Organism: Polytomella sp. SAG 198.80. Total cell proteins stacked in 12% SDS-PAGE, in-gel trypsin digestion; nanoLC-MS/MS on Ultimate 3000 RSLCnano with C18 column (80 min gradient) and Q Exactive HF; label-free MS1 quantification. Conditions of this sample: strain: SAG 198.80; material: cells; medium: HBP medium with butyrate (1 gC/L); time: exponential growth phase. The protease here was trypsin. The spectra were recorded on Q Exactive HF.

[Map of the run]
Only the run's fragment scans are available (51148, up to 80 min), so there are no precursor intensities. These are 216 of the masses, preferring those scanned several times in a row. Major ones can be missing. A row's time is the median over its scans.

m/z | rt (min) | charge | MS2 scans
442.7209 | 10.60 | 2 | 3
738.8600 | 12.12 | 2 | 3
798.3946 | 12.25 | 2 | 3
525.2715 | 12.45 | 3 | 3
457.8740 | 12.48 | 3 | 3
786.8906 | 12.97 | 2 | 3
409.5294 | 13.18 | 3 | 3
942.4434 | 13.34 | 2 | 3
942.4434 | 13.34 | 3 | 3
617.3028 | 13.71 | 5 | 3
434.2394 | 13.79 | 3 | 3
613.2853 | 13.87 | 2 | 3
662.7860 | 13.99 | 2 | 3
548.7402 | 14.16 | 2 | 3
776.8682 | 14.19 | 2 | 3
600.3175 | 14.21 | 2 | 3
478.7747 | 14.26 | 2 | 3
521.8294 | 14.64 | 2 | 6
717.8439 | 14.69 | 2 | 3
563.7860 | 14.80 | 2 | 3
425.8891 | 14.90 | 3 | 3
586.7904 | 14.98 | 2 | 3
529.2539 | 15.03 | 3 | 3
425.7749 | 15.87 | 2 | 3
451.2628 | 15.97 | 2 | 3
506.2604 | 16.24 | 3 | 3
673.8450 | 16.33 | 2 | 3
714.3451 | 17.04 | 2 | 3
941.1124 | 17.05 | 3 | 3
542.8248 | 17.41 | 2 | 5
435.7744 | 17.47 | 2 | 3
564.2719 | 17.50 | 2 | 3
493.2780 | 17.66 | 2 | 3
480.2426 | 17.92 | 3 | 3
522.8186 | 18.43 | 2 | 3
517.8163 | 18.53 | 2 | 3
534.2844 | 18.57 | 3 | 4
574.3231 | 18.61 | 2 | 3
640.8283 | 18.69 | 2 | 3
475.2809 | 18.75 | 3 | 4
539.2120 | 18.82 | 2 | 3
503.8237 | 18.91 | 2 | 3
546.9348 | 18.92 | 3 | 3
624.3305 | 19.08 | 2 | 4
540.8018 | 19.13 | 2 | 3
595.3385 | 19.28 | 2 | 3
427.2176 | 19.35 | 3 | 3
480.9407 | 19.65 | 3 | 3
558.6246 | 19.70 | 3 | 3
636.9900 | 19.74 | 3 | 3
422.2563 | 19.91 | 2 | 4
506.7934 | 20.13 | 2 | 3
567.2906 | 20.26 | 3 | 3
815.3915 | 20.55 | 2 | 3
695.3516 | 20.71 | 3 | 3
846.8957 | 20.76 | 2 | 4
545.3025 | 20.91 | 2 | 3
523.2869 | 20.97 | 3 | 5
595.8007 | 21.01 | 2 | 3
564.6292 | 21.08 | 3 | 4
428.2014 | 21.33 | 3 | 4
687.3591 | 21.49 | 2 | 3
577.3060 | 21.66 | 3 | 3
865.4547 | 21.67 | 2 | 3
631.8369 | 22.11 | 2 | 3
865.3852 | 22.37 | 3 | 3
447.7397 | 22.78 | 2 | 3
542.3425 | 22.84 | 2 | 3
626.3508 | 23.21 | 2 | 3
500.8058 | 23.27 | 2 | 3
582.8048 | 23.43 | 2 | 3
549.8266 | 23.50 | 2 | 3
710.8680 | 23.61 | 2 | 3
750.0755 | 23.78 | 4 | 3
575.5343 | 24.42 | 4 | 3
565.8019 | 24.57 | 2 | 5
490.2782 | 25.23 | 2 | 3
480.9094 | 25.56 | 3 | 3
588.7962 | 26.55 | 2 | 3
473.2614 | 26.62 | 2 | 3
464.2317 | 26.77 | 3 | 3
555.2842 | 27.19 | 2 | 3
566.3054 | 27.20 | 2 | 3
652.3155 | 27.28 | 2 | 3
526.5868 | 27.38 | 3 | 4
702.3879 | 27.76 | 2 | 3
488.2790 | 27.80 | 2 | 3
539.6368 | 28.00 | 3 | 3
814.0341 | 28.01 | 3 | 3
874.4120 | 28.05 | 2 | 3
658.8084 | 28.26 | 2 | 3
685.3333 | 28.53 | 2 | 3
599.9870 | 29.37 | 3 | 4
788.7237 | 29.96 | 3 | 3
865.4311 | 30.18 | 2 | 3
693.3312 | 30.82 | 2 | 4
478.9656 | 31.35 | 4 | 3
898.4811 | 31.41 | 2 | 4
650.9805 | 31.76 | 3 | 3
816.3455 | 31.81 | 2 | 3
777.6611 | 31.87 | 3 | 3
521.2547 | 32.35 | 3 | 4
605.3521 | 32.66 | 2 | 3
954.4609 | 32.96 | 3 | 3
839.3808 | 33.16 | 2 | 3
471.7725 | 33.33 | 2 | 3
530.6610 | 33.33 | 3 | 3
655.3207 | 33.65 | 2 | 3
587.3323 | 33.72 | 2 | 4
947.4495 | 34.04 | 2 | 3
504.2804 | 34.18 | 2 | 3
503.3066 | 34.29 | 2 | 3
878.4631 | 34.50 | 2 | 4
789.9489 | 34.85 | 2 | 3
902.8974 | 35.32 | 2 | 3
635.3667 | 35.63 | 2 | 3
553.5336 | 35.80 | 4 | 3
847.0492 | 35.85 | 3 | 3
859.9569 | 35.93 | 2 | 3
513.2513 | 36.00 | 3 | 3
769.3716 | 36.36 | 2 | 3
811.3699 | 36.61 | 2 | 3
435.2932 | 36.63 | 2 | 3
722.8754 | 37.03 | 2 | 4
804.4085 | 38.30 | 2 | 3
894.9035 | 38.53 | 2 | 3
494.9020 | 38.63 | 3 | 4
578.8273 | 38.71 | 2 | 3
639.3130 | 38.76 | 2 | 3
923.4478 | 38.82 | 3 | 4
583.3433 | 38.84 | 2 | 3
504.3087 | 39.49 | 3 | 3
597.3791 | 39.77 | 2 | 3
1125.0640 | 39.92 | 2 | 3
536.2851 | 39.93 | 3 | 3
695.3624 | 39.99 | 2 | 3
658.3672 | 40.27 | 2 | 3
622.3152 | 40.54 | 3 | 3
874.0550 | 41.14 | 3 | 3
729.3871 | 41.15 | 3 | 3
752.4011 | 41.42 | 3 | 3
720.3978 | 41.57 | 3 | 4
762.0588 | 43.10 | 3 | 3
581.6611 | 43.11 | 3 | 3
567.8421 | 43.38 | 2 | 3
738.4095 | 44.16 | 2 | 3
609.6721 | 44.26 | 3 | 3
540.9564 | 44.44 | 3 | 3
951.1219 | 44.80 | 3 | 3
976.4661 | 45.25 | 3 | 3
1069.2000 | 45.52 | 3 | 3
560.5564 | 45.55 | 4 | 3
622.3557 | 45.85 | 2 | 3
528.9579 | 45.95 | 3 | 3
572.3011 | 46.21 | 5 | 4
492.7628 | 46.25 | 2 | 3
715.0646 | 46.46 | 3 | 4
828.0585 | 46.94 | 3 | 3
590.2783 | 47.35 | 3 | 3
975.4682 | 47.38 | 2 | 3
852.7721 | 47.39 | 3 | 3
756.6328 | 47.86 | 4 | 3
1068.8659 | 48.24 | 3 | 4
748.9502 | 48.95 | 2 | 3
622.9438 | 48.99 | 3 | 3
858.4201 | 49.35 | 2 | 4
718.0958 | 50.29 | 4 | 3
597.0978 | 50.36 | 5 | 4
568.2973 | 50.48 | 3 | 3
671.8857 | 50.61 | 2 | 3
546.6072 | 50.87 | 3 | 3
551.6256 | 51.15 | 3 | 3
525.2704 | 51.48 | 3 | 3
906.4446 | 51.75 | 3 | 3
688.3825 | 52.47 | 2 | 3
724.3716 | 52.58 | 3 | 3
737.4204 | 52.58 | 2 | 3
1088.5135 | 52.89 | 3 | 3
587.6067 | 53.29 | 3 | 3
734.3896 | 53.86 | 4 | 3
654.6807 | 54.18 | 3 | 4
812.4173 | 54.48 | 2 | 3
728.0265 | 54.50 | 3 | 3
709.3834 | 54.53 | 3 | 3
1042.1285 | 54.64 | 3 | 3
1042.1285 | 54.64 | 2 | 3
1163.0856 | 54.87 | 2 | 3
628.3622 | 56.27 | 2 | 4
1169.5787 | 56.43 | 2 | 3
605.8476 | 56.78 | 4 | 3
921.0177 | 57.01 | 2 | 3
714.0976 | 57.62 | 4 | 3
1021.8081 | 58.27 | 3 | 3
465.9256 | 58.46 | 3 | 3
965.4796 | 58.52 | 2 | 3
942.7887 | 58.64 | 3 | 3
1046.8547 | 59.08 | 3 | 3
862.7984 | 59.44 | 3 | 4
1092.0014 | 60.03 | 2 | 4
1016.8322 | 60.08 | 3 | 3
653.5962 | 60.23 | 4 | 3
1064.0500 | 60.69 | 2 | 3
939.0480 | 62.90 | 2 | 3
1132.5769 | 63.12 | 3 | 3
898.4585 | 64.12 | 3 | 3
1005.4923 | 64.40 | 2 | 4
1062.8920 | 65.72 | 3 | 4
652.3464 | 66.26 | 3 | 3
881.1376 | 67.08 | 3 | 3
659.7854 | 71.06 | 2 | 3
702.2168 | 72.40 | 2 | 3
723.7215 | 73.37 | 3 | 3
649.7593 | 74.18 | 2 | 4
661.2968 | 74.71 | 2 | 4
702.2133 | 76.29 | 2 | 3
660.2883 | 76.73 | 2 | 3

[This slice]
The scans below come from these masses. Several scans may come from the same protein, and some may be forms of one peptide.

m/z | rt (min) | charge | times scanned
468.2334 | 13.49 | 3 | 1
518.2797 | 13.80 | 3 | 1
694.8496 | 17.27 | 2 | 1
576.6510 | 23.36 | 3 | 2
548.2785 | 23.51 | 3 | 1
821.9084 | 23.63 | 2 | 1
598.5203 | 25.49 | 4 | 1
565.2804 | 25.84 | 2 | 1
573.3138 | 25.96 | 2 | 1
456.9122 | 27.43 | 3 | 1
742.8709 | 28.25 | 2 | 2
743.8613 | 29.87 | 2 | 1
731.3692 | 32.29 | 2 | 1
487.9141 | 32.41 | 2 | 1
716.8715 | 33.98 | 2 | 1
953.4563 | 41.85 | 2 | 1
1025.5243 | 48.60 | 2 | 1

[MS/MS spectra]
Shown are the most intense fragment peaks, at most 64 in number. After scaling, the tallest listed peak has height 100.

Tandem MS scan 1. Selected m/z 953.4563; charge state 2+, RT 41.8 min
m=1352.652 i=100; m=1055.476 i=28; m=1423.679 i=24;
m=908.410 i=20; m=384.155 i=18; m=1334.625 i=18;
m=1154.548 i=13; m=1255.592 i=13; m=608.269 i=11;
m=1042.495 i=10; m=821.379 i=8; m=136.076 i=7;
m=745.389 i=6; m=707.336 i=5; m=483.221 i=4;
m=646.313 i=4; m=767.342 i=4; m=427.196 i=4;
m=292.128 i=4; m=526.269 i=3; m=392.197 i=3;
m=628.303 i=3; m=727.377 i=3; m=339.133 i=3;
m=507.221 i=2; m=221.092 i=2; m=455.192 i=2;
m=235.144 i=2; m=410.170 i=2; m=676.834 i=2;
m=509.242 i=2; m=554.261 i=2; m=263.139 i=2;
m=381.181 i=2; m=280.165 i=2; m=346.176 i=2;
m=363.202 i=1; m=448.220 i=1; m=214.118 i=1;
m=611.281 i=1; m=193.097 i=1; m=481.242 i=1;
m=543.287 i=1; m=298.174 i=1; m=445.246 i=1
Assignment: GYYVAPTVFSNVTDNMK (99%)
Peak assignments:
* 392.197 = y3
* 507.221 = y4
* 608.269 = y5
* 707.336 = y6
* 821.379 = y7
* 908.410 = y8
* 1055.476 = y9
* 1154.548 = y10
* 1255.592 = y11
* 628.303 = y11(2+)
* 1352.652 = y12
* 676.834 = y12(2+)
* 1423.679 = y13
* 221.092 = b2
* 384.155 = b3
* 483.221 = b4
* 554.261 = b5
* 1334.625 = y12-H2O
* 193.097 = a2
* 526.269 = a5
* 214.118 = internal NV
* 235.144 = internal YV-CO
* 263.139 = internal YV
* 280.165 = internal PTV-H2O
* 298.174 = internal PTV
* 445.246 = internal PTVF
* 448.220 = internal VFSN
* 646.313 = internal PTVFSN
* 136.076 = immonium Y

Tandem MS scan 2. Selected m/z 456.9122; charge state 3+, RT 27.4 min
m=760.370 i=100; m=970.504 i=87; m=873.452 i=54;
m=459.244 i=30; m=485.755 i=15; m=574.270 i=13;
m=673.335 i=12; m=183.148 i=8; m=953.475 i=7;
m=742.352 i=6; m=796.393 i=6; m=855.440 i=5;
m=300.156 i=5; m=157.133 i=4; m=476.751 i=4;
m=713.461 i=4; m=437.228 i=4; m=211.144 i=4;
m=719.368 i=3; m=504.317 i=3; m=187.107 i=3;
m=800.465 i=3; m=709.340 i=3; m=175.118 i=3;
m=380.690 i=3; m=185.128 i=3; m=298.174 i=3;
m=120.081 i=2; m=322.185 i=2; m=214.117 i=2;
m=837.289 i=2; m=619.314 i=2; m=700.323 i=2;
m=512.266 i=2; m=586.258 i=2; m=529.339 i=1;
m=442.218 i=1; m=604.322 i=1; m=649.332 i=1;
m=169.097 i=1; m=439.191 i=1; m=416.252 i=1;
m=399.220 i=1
Assignment: IADVPLSVDHFR (99%)
Peak assignments:
* 175.118 = y1
* 322.185 = y2
* 459.244 = y3
* 574.270 = y4
* 673.335 = y5
* 760.370 = y6
* 380.690 = y6(2+)
* 873.452 = y7
* 437.228 = y7(2+)
* 970.504 = y8
* 485.755 = y8(2+)
* 185.128 = b2
* 300.156 = b3
* 399.220 = b4
* 442.218 = y3-NH3
* 742.352 = y6-H2O
* 855.440 = y7-H2O
* 953.475 = y8-NH3
* 476.751 = y8-H2O(2+)
* 619.314 = y11-H2O(2+)
* 157.133 = a2
* 169.097 = internal SV-H2O
* 183.148 = internal PL-CO
* 187.107 = internal SV
* 211.144 = internal PL
* 298.174 = internal PLS
* 439.191 = internal SVDH
* 512.266 = internal PLSVD
* 120.081 = immonium F

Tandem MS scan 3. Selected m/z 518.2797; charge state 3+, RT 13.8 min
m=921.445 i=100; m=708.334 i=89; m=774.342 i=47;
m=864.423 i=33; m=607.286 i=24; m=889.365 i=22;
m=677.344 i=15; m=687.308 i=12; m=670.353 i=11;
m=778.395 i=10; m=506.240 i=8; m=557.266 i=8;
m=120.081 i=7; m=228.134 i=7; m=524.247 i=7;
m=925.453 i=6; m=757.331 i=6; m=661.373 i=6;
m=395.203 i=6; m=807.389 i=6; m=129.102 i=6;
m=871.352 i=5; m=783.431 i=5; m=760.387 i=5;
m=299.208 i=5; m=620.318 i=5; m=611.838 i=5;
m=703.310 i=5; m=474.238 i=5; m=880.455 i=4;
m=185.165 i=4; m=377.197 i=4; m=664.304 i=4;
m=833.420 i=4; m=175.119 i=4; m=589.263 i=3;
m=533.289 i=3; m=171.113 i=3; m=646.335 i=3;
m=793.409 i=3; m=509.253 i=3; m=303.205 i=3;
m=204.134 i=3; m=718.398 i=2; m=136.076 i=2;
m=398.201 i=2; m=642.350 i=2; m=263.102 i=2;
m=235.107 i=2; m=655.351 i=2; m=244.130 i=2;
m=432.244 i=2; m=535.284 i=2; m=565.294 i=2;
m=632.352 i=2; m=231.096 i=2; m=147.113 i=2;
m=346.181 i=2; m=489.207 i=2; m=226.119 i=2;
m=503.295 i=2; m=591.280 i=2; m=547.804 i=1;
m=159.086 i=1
Assignment: LVDKTAFTGSTEVGK (90%)
Peak assignments:
* 147.113 = y1
* 204.134 = y2
* 303.205 = y3
* 432.244 = y4
* 533.289 = y5
* 620.318 = y6
* 677.344 = y7
* 778.395 = y8
* 925.453 = y9
* 129.102 = y1-H2O
* 760.387 = y8-H2O
* 185.165 = a2
* 120.081 = immonium F

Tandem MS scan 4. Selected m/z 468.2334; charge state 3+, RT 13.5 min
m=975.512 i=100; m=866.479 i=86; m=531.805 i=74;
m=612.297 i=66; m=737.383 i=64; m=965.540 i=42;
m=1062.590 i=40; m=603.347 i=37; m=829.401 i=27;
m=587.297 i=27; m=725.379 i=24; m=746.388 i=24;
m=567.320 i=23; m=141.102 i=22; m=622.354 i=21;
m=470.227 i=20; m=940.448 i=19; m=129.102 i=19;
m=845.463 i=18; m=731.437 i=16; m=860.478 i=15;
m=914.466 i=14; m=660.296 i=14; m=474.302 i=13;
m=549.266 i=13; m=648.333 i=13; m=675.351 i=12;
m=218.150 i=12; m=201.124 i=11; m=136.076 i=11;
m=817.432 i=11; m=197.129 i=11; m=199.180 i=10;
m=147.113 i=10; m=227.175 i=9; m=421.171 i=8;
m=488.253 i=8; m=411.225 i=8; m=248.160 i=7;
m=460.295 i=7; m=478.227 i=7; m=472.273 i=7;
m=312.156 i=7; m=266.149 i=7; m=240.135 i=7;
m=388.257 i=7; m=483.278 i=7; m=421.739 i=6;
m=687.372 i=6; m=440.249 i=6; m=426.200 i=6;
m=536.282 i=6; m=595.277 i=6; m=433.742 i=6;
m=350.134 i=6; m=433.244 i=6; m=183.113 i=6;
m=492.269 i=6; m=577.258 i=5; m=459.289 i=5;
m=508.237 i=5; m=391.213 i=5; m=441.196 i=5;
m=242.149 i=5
Assignment: EKGEYALSNYTK (90%)
Peak assignments:
* 147.113 = y1
* 248.160 = y2
* 411.225 = y3
* 612.297 = y5
* 725.379 = y6
* 129.102 = y1-H2O
* 508.237 = y4-NH3
* 595.277 = y5-NH3
* 240.135 = b2-H2O
* 426.200 = b4-H2O
* 660.296 = b6-H2O
* 136.076 = immonium Y

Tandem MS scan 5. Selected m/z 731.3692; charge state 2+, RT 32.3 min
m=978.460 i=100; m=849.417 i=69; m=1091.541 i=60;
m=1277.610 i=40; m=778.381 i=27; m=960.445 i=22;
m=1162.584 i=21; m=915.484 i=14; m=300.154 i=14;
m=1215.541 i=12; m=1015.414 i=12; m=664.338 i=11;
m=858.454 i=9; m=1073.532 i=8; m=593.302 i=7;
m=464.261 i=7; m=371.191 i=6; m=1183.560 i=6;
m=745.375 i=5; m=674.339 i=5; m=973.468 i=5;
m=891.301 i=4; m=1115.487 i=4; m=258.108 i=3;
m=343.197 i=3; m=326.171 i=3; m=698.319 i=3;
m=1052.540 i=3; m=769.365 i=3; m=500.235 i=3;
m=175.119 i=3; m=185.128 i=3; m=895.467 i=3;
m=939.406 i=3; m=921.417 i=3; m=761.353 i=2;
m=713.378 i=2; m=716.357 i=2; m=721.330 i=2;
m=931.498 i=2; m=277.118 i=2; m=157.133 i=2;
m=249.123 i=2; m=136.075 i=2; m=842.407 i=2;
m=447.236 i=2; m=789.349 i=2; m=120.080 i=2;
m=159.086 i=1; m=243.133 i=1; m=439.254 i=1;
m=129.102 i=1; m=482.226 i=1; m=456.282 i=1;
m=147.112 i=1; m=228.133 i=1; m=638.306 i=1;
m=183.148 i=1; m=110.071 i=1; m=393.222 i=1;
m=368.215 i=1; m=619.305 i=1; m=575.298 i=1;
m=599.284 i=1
Assignment: LADALEANAEAFAR (99%)
Peak assignments:
* 175.119 = y1
* 393.222 = y3
* 464.261 = y4
* 593.302 = y5
* 664.338 = y6
* 778.381 = y7
* 849.417 = y8
* 978.460 = y9
* 1091.541 = y10
* 1162.584 = y11
* 1277.610 = y12
* 185.128 = b2
* 300.154 = b3
* 371.191 = b4
* 447.236 = y4-NH3
* 761.353 = y7-NH3
* 960.445 = y9-H2O
* 1073.532 = y10-H2O
* 157.133 = a2
* 343.197 = a4
* 243.133 = internal LE
* 258.108 = internal ADA
* 120.080 = immonium F

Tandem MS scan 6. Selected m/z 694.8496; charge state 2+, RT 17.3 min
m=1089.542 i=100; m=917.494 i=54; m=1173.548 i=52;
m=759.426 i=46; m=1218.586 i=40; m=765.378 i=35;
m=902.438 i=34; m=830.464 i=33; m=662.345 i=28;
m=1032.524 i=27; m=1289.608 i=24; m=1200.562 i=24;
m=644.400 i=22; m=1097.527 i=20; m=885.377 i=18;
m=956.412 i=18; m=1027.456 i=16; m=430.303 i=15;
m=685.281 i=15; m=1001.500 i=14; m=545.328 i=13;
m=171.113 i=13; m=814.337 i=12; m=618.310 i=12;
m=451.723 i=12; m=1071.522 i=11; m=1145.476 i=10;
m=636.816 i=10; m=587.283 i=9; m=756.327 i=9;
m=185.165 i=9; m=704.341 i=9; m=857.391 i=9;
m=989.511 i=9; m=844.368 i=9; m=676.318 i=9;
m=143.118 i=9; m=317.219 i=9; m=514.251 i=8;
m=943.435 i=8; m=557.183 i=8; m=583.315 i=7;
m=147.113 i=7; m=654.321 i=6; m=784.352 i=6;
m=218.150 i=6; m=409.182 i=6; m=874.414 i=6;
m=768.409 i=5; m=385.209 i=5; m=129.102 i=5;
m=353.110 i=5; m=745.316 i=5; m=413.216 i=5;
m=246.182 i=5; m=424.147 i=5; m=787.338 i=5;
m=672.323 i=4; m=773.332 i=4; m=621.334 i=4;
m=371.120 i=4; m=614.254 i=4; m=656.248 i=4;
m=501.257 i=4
Assignment: VAEGDSADVDLAVK (99%)
Peak assignments:
* 147.113 = y1
* 246.182 = y2
* 317.219 = y3
* 430.303 = y4
* 545.328 = y5
* 644.400 = y6
* 759.426 = y7
* 830.464 = y8
* 917.494 = y9
* 1032.524 = y10
* 1089.542 = y11
* 1218.586 = y12
* 171.113 = b2
* 844.368 = b9
* 129.102 = y1-H2O
* 143.118 = a2

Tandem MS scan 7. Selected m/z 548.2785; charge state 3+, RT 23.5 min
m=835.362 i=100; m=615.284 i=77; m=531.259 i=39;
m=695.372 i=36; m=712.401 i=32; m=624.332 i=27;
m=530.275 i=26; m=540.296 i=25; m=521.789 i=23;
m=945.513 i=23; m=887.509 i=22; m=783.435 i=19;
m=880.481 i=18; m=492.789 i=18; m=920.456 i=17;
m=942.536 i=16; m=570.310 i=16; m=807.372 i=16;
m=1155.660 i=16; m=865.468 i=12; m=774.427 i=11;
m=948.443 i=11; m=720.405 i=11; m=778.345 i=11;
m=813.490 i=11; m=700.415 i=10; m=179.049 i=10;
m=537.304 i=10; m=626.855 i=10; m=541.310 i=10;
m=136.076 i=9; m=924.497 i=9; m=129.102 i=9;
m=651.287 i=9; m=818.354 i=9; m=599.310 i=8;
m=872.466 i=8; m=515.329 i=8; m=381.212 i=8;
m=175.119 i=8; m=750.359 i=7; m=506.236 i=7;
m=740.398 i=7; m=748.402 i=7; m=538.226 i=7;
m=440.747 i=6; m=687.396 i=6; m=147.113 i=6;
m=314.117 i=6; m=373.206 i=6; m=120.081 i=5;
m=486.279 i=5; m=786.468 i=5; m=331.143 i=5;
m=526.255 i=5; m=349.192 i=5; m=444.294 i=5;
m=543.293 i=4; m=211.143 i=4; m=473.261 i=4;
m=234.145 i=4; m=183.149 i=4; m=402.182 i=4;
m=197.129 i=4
Assignment: RANASDYGLASGVFSK (99%)
Peak assignments:
* 147.113 = y1
* 234.145 = y2
* 381.212 = y3
* 537.304 = y5
* 624.332 = y6
* 695.372 = y7
* 865.468 = y9
* 615.284 = b6
* 778.345 = b7
* 835.362 = b8
* 948.443 = b9
* 129.102 = y1-H2O
* 818.354 = b8-NH3
* 807.372 = a8
* 920.456 = a9
* 120.081 = immonium F
* 136.076 = immonium Y

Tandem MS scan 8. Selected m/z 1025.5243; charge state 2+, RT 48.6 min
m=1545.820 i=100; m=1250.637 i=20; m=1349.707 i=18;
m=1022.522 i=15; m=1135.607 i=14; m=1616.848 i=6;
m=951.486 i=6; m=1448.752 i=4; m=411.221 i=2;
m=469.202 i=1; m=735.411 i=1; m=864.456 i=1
Assignment: SASTSAPVVDIASETIQFAR (99%)
Peak assignments:
* 735.411 = y6
* 864.456 = y7
* 951.486 = y8
* 1022.522 = y9
* 1135.607 = y10
* 1250.637 = y11
* 1349.707 = y12
* 1448.752 = y13
* 1545.820 = y14
* 1616.848 = y15
* 411.221 = internal PVVD

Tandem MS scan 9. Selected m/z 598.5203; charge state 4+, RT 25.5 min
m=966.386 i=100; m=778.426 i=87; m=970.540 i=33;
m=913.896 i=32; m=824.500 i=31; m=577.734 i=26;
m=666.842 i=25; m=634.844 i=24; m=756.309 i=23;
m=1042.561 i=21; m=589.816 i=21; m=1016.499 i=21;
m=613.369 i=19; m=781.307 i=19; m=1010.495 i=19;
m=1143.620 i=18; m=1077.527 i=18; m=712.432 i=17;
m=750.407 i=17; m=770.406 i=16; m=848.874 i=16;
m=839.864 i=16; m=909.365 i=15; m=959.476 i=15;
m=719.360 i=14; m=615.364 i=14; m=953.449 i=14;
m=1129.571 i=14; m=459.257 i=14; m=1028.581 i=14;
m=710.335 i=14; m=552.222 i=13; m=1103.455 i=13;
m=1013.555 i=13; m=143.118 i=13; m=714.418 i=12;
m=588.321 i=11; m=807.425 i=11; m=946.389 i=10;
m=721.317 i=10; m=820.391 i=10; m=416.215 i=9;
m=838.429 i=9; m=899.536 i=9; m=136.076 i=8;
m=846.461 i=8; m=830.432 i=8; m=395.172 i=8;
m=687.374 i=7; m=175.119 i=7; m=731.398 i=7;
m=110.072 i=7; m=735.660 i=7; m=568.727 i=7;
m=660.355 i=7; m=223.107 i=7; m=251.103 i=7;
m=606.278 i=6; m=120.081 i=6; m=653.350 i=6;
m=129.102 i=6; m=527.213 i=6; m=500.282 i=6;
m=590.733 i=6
Assignment: AVADAHMALFFNHGQC[+57.0215]C[+57.0215]AAGSR (90%)
Peak assignments:
* 175.119 = y1
* 781.307 = y7
* 909.365 = y8
* 966.386 = y9
* 1103.455 = y10
* 552.222 = y10(2+)
* 756.309 = y13(2+)
* 913.896 = y16(2+)
* 839.864 = y15-NH3(2+)
* 143.118 = a2
* 110.072 = immonium H
* 120.081 = immonium F

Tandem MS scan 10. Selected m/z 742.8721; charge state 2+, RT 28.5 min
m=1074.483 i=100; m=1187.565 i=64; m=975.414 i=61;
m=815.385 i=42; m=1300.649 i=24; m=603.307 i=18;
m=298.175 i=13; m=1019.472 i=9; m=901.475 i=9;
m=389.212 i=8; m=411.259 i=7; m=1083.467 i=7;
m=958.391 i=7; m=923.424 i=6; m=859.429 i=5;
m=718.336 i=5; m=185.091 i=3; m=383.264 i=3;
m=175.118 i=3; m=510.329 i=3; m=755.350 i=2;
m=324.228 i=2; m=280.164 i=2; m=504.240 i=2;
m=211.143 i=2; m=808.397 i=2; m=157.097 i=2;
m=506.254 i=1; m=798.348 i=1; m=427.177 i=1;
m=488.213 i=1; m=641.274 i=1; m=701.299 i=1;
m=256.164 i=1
Assignment: SPIIVC[+57.0215]PDVDVDR (99%)
Peak assignments:
* 175.118 = y1
* 389.212 = y3
* 504.240 = y4
* 603.307 = y5
* 718.336 = y6
* 815.385 = y7
* 975.414 = y8
* 488.213 = y8(2+)
* 1074.483 = y9
* 1187.565 = y10
* 1300.649 = y11
* 185.091 = b2
* 298.175 = b3
* 411.259 = b4
* 510.329 = b5
* 958.391 = y8-NH3
* 280.164 = b3-H2O
* 157.097 = a2
* 383.264 = a4
* 211.143 = internal PI
* 324.228 = internal PII
* 427.177 = internal PDVD
* 641.274 = internal PDVDVD

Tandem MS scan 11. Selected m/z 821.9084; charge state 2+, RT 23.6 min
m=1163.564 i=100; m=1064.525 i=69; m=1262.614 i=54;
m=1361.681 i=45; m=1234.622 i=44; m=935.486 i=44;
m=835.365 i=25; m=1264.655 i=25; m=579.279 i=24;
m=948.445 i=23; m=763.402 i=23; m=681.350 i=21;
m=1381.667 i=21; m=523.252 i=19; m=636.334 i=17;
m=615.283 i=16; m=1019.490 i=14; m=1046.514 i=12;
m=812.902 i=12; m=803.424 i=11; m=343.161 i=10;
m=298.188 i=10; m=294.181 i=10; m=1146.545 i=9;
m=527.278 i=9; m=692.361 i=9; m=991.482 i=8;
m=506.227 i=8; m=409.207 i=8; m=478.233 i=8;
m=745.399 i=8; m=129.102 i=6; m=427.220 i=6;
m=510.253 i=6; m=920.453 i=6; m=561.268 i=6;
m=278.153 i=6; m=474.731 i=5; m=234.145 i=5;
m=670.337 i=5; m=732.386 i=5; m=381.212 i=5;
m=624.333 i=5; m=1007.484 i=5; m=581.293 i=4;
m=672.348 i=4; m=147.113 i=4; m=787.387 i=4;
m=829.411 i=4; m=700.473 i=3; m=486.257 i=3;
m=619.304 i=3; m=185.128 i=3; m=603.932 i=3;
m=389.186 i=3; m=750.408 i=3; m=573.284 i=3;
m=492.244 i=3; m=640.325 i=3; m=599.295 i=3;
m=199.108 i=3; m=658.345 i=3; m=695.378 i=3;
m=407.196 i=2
Same neutral mass as scan 7, at another charge and at about the same time. Shared peaks include that scan's b6, b8, b9, y1, y2, y3, y6 and y7.
Assignment: RANASDYGLASGVFSK (99%)
Peak assignments:
* 147.113 = y1
* 234.145 = y2
* 381.212 = y3
* 624.333 = y6
* 695.378 = y7
* 615.283 = b6
* 835.365 = b8
* 948.445 = b9
* 474.731 = b9(2+)
* 1019.490 = b10
* 510.253 = b10(2+)
* 1163.564 = b12
* 1262.614 = b13
* 129.102 = y1-H2O
* 920.453 = a9
* 1234.622 = a13
* 812.902 = prec-H2O(2+)

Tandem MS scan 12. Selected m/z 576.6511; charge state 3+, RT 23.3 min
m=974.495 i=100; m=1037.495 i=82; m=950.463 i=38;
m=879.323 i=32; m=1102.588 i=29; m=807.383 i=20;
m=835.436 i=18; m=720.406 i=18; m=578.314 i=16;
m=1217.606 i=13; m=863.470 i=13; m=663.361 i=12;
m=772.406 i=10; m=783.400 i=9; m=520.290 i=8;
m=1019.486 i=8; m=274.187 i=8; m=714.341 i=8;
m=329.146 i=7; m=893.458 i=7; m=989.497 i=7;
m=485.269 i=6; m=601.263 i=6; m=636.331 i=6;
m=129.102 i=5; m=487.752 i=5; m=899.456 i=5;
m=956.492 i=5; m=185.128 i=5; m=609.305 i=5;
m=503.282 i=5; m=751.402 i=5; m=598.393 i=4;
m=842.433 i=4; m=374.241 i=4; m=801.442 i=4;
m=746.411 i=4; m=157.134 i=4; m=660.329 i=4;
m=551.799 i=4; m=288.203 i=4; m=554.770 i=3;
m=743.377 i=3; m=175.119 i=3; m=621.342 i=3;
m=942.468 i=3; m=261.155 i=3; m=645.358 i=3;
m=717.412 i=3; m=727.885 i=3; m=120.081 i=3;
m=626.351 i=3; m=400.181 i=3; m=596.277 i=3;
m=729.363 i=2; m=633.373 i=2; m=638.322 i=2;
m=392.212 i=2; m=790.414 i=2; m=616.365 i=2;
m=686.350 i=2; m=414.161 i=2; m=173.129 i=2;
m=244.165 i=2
Assignment: LAAEQIKPC[+57.0215]TLELGGK (99%)
Peak assignments:
* 261.155 = y3
* 374.241 = y4
* 503.282 = y5
* 616.365 = y6
* 717.412 = y7
* 974.495 = y9
* 487.752 = y9(2+)
* 1102.588 = y10
* 551.799 = y10(2+)
* 772.406 = y14(2+)
* 185.128 = b2
* 626.351 = b6
* 129.102 = y1-H2O
* 485.269 = y5-H2O
* 956.492 = y9-H2O
* 663.361 = y12-H2O(2+)
* 727.885 = y13-H2O(2+)
* 157.134 = a2
* 329.146 = internal AEQ
* 400.181 = internal AAEQ
* 601.263 = internal PC[+57.0215]TLE

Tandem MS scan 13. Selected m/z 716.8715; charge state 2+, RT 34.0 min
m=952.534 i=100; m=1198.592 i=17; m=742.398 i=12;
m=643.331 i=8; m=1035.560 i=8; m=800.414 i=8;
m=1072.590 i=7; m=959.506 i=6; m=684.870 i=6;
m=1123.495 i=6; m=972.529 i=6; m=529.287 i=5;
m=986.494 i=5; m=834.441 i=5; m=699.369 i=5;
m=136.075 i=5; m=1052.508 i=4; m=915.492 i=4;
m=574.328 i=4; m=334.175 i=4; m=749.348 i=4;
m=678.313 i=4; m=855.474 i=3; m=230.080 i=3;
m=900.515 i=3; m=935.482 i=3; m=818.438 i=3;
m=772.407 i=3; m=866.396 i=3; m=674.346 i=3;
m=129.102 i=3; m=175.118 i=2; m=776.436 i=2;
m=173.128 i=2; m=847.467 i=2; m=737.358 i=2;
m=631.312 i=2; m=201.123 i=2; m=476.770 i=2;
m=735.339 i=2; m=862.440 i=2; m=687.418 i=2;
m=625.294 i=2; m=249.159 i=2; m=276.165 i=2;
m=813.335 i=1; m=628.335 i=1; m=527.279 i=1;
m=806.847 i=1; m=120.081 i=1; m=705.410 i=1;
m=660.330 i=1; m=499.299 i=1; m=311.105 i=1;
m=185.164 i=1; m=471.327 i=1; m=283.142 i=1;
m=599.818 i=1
Assignment: AVYM[+15.9949]PLVNPAWR (99%)
Peak assignments:
* 175.118 = y1
* 529.287 = y4
* 643.331 = y5
* 742.398 = y6
* 855.474 = y7
* 952.534 = y8
* 476.770 = y8(2+)
* 334.175 = b3
* 772.407 = b7-H2O
* 684.870 = prec-CH4SO(2+)
* 283.142 = internal NPA
* 311.105 = internal YM[+15.9949]
* 136.075 = immonium Y

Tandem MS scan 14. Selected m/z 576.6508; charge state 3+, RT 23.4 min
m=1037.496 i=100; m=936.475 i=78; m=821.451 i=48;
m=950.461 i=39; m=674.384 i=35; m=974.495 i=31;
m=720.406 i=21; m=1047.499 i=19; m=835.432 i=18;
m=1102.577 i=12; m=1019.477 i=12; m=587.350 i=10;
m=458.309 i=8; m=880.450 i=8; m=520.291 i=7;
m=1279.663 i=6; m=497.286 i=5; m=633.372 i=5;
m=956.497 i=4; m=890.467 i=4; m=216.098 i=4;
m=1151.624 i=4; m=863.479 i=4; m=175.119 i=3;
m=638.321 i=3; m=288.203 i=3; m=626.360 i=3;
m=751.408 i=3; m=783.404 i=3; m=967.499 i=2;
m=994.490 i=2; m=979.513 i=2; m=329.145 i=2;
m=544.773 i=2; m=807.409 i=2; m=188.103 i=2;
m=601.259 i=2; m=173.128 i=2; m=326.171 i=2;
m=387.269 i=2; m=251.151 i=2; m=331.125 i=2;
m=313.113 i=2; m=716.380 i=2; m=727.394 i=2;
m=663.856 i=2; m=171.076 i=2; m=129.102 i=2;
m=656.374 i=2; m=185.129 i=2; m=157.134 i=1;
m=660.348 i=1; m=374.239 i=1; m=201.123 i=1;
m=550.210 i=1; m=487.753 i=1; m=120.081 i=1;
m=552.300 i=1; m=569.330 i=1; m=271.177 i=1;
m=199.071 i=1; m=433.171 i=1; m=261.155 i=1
The same precursor as scan 12 and at about the same time. The peaks in common include that scan's b2, y3, y4, y9, y9(2+) and y10.
Assignment: LAAEQIKPC[+57.0215]TLELGGK (90%)
Peak assignments:
* 261.155 = y3
* 374.239 = y4
* 974.495 = y9
* 487.753 = y9(2+)
* 1102.577 = y10
* 185.129 = b2
* 129.102 = y1-H2O
* 956.497 = y9-H2O
* 663.856 = y12-NH3(2+)
* 994.490 = b9-NH3
* 157.134 = a2

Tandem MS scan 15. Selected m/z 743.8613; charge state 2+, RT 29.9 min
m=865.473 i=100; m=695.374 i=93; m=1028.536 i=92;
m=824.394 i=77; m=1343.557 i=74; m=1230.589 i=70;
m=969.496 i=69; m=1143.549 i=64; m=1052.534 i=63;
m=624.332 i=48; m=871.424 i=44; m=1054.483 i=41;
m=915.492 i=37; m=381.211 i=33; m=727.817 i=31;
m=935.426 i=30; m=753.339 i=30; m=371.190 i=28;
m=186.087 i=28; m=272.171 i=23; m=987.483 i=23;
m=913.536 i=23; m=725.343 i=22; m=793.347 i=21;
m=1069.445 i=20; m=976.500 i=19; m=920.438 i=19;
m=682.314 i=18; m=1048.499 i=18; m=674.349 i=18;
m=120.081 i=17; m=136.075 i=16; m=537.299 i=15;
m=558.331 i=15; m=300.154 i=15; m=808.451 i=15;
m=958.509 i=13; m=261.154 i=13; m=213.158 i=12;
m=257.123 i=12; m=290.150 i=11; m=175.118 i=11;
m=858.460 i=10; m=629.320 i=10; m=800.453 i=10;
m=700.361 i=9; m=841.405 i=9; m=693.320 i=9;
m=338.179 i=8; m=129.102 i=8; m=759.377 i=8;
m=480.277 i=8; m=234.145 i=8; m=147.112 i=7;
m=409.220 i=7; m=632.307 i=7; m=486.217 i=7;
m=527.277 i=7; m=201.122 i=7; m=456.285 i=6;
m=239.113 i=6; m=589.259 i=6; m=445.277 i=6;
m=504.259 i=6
Relative to scan 11, the neutral mass is about 156.09 Da lighter. Shared peaks include scan 11's y1, y2, y3, y6 and y7.
Assignment: ANASDYGLASGVFSK (99%)
Peak assignments:
* 147.112 = y1
* 234.145 = y2
* 381.211 = y3
* 480.277 = y4
* 537.299 = y5
* 624.332 = y6
* 695.374 = y7
* 808.451 = y8
* 865.473 = y9
* 1028.536 = y10
* 1230.589 = y12
* 186.087 = b2
* 257.123 = b3
* 129.102 = y1-H2O
* 239.113 = b3-H2O
* 120.081 = immonium F
* 136.075 = immonium Y

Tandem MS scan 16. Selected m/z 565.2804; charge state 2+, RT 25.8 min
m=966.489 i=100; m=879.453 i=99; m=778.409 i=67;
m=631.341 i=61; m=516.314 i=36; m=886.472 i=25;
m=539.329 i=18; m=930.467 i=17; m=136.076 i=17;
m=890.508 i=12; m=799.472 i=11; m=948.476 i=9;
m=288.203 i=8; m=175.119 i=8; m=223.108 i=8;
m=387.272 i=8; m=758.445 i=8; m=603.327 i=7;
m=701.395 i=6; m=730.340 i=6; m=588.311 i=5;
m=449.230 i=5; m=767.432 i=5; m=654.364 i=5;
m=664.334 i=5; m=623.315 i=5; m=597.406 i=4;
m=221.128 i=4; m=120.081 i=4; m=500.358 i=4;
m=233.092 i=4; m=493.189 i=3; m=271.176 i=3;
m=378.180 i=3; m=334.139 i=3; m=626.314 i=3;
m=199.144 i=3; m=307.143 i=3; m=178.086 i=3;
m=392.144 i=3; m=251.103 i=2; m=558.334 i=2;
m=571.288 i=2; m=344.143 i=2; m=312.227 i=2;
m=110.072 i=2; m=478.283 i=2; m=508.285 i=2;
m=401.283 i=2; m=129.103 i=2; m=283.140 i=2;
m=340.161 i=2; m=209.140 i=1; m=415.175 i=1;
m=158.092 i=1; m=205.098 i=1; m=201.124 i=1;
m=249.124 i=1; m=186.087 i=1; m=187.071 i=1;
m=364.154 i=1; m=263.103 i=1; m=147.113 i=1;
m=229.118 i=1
Assignment: YSTFDEVIR (99%)
Peak assignments:
* 175.119 = y1
* 288.203 = y2
* 387.272 = y3
* 516.314 = y4
* 631.341 = y5
* 778.409 = y6
* 879.453 = y7
* 966.489 = y8
* 251.103 = b2
* 158.092 = y1-NH3
* 271.176 = y2-NH3
* 948.476 = y8-H2O
* 233.092 = b2-H2O
* 334.139 = b3-H2O
* 223.108 = a2
* 201.124 = internal EV-CO
* 221.128 = internal TF-CO
* 229.118 = internal EV
* 249.124 = internal TF
* 263.103 = internal FD
* 344.143 = internal DEV
* 392.144 = internal FDE
* 493.189 = internal TFDE
* 120.081 = immonium F
* 136.076 = immonium Y

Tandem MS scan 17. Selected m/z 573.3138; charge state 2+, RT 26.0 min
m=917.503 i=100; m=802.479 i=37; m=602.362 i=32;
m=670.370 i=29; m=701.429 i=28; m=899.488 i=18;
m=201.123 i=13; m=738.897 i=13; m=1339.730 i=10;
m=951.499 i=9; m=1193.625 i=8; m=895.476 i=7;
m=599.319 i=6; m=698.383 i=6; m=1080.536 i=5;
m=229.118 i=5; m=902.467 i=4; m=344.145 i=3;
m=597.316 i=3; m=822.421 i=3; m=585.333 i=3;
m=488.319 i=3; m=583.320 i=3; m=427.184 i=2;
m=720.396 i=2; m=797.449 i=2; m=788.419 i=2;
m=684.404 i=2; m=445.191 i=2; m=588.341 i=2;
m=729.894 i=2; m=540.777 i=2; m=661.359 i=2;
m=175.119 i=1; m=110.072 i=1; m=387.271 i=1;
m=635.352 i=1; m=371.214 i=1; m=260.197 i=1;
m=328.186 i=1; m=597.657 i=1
Assignment: DLDTVNTLVR (99%)
Peak assignments:
* 175.119 = y1
* 387.271 = y3
* 488.319 = y4
* 602.362 = y5
* 701.429 = y6
* 802.479 = y7
* 917.503 = y8
* 229.118 = b2
* 344.145 = b3
* 445.191 = b4
* 585.333 = y5-NH3
* 684.404 = y6-NH3
* 899.488 = y8-H2O
* 427.184 = b4-H2O
* 201.123 = a2

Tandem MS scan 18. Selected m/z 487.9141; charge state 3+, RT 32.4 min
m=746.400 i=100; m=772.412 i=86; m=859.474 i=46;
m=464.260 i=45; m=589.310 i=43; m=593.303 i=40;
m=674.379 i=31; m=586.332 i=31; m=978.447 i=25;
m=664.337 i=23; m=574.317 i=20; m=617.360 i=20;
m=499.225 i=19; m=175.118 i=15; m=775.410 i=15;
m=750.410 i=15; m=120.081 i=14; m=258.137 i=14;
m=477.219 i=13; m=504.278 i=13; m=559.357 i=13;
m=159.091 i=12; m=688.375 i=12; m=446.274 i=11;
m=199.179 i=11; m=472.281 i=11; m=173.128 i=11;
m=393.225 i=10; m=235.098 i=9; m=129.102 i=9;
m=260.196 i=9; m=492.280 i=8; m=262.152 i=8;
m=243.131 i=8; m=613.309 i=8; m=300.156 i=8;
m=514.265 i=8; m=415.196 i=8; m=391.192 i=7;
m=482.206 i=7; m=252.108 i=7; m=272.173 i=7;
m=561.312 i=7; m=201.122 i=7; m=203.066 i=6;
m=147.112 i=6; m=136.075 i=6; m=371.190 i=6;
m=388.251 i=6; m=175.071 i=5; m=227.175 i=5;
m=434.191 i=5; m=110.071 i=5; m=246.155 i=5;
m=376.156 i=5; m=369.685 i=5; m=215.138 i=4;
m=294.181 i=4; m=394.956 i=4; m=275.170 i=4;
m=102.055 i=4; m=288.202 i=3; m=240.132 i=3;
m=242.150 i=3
Same neutral mass as scan 5, in a different charge state and at about the same time. Shared peaks include that scan's b3, b4, y1, y3, y4, y5, y6 and y9.
Assignment: LADALEANAEAFAR (99%)
Peak assignments:
* 175.118 = y1
* 246.155 = y2
* 393.225 = y3
* 464.260 = y4
* 593.303 = y5
* 664.337 = y6
* 978.447 = y9
* 300.156 = b3
* 371.190 = b4
* 613.309 = b6
* 102.055 = immonium E
* 120.081 = immonium F

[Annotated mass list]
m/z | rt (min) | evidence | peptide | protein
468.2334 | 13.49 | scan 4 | EKGEYALSNYTK | Aldehyde dehydrogenase domain-containing protein (A0A7S0VE95)
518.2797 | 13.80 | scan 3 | LVDKTAFTGSTEVGK | Aldehyde dehydrogenase domain-containing protein (A0A7S0VE95)
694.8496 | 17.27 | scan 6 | VAEGDSADVDLAVK | Aldehyde dehydrogenase domain-containing protein (A0A7S0VE95)
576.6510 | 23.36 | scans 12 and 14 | LAAEQIKPC[+57.0215]TLELGGK | Aldehyde dehydrogenase domain-containing protein (A0A7S0VE95)
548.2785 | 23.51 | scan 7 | RANASDYGLASGVFSK | Aldehyde dehydrogenase domain-containing protein (A0A7S0VE95)
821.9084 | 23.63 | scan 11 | RANASDYGLASGVFSK | Aldehyde dehydrogenase domain-containing protein (A0A7S0VE95)
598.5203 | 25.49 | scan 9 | AVADAHMALFFNHGQC[+57.0215]C[+57.0215]AAGSR | Aldehyde dehydrogenase domain-containing protein (A0A7S0VE95)
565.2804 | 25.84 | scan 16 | YSTFDEVIR | Aldehyde dehydrogenase domain-containing protein (A0A7S0VE95)
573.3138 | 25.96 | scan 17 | DLDTVNTLVR | Aldehyde dehydrogenase domain-containing protein (A0A7S0VE95)
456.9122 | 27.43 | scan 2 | IADVPLSVDHFR | Aldehyde dehydrogenase domain-containing protein (A0A7S0VE95)
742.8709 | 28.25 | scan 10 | SPIIVC[+57.0215]PDVDVDR | Aldehyde dehydrogenase domain-containing protein (A0A7S0VE95)
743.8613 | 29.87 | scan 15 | ANASDYGLASGVFSK | Aldehyde dehydrogenase domain-containing protein (A0A7S0VE95)
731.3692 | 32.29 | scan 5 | LADALEANAEAFAR | Aldehyde dehydrogenase domain-containing protein (A0A7S0VE95)
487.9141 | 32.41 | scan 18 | LADALEANAEAFAR | Aldehyde dehydrogenase domain-containing protein (A0A7S0VE95)
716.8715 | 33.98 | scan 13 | AVYM[+15.9949]PLVNPAWR | Aldehyde dehydrogenase domain-containing protein (A0A7S0VE95)
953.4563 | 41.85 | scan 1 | GYYVAPTVFSNVTDNMK | Aldehyde dehydrogenase domain-containing protein (A0A7S0VE95)
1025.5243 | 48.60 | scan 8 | SASTSAPVVDIASETIQFAR | Aldehyde dehydrogenase domain-containing protein (A0A7S0VE95)

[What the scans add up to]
- Scans 1, 2, 3, 4, 5, 6, 7, 8, 9, 10, 11, 12, 13, 14, 15, 16, 17 and 18: 15 peptides of Aldehyde dehydrogenase domain-containing protein (PPAR00522_LOCUS17301, A0A7S0VE95, Polytomella parva). These scans cover residues 51-70, 105-118, 144-157, 172-183, 290-304, 309-359, 430-446, 462-496, 528-539 and 542-553 of its 553 residues.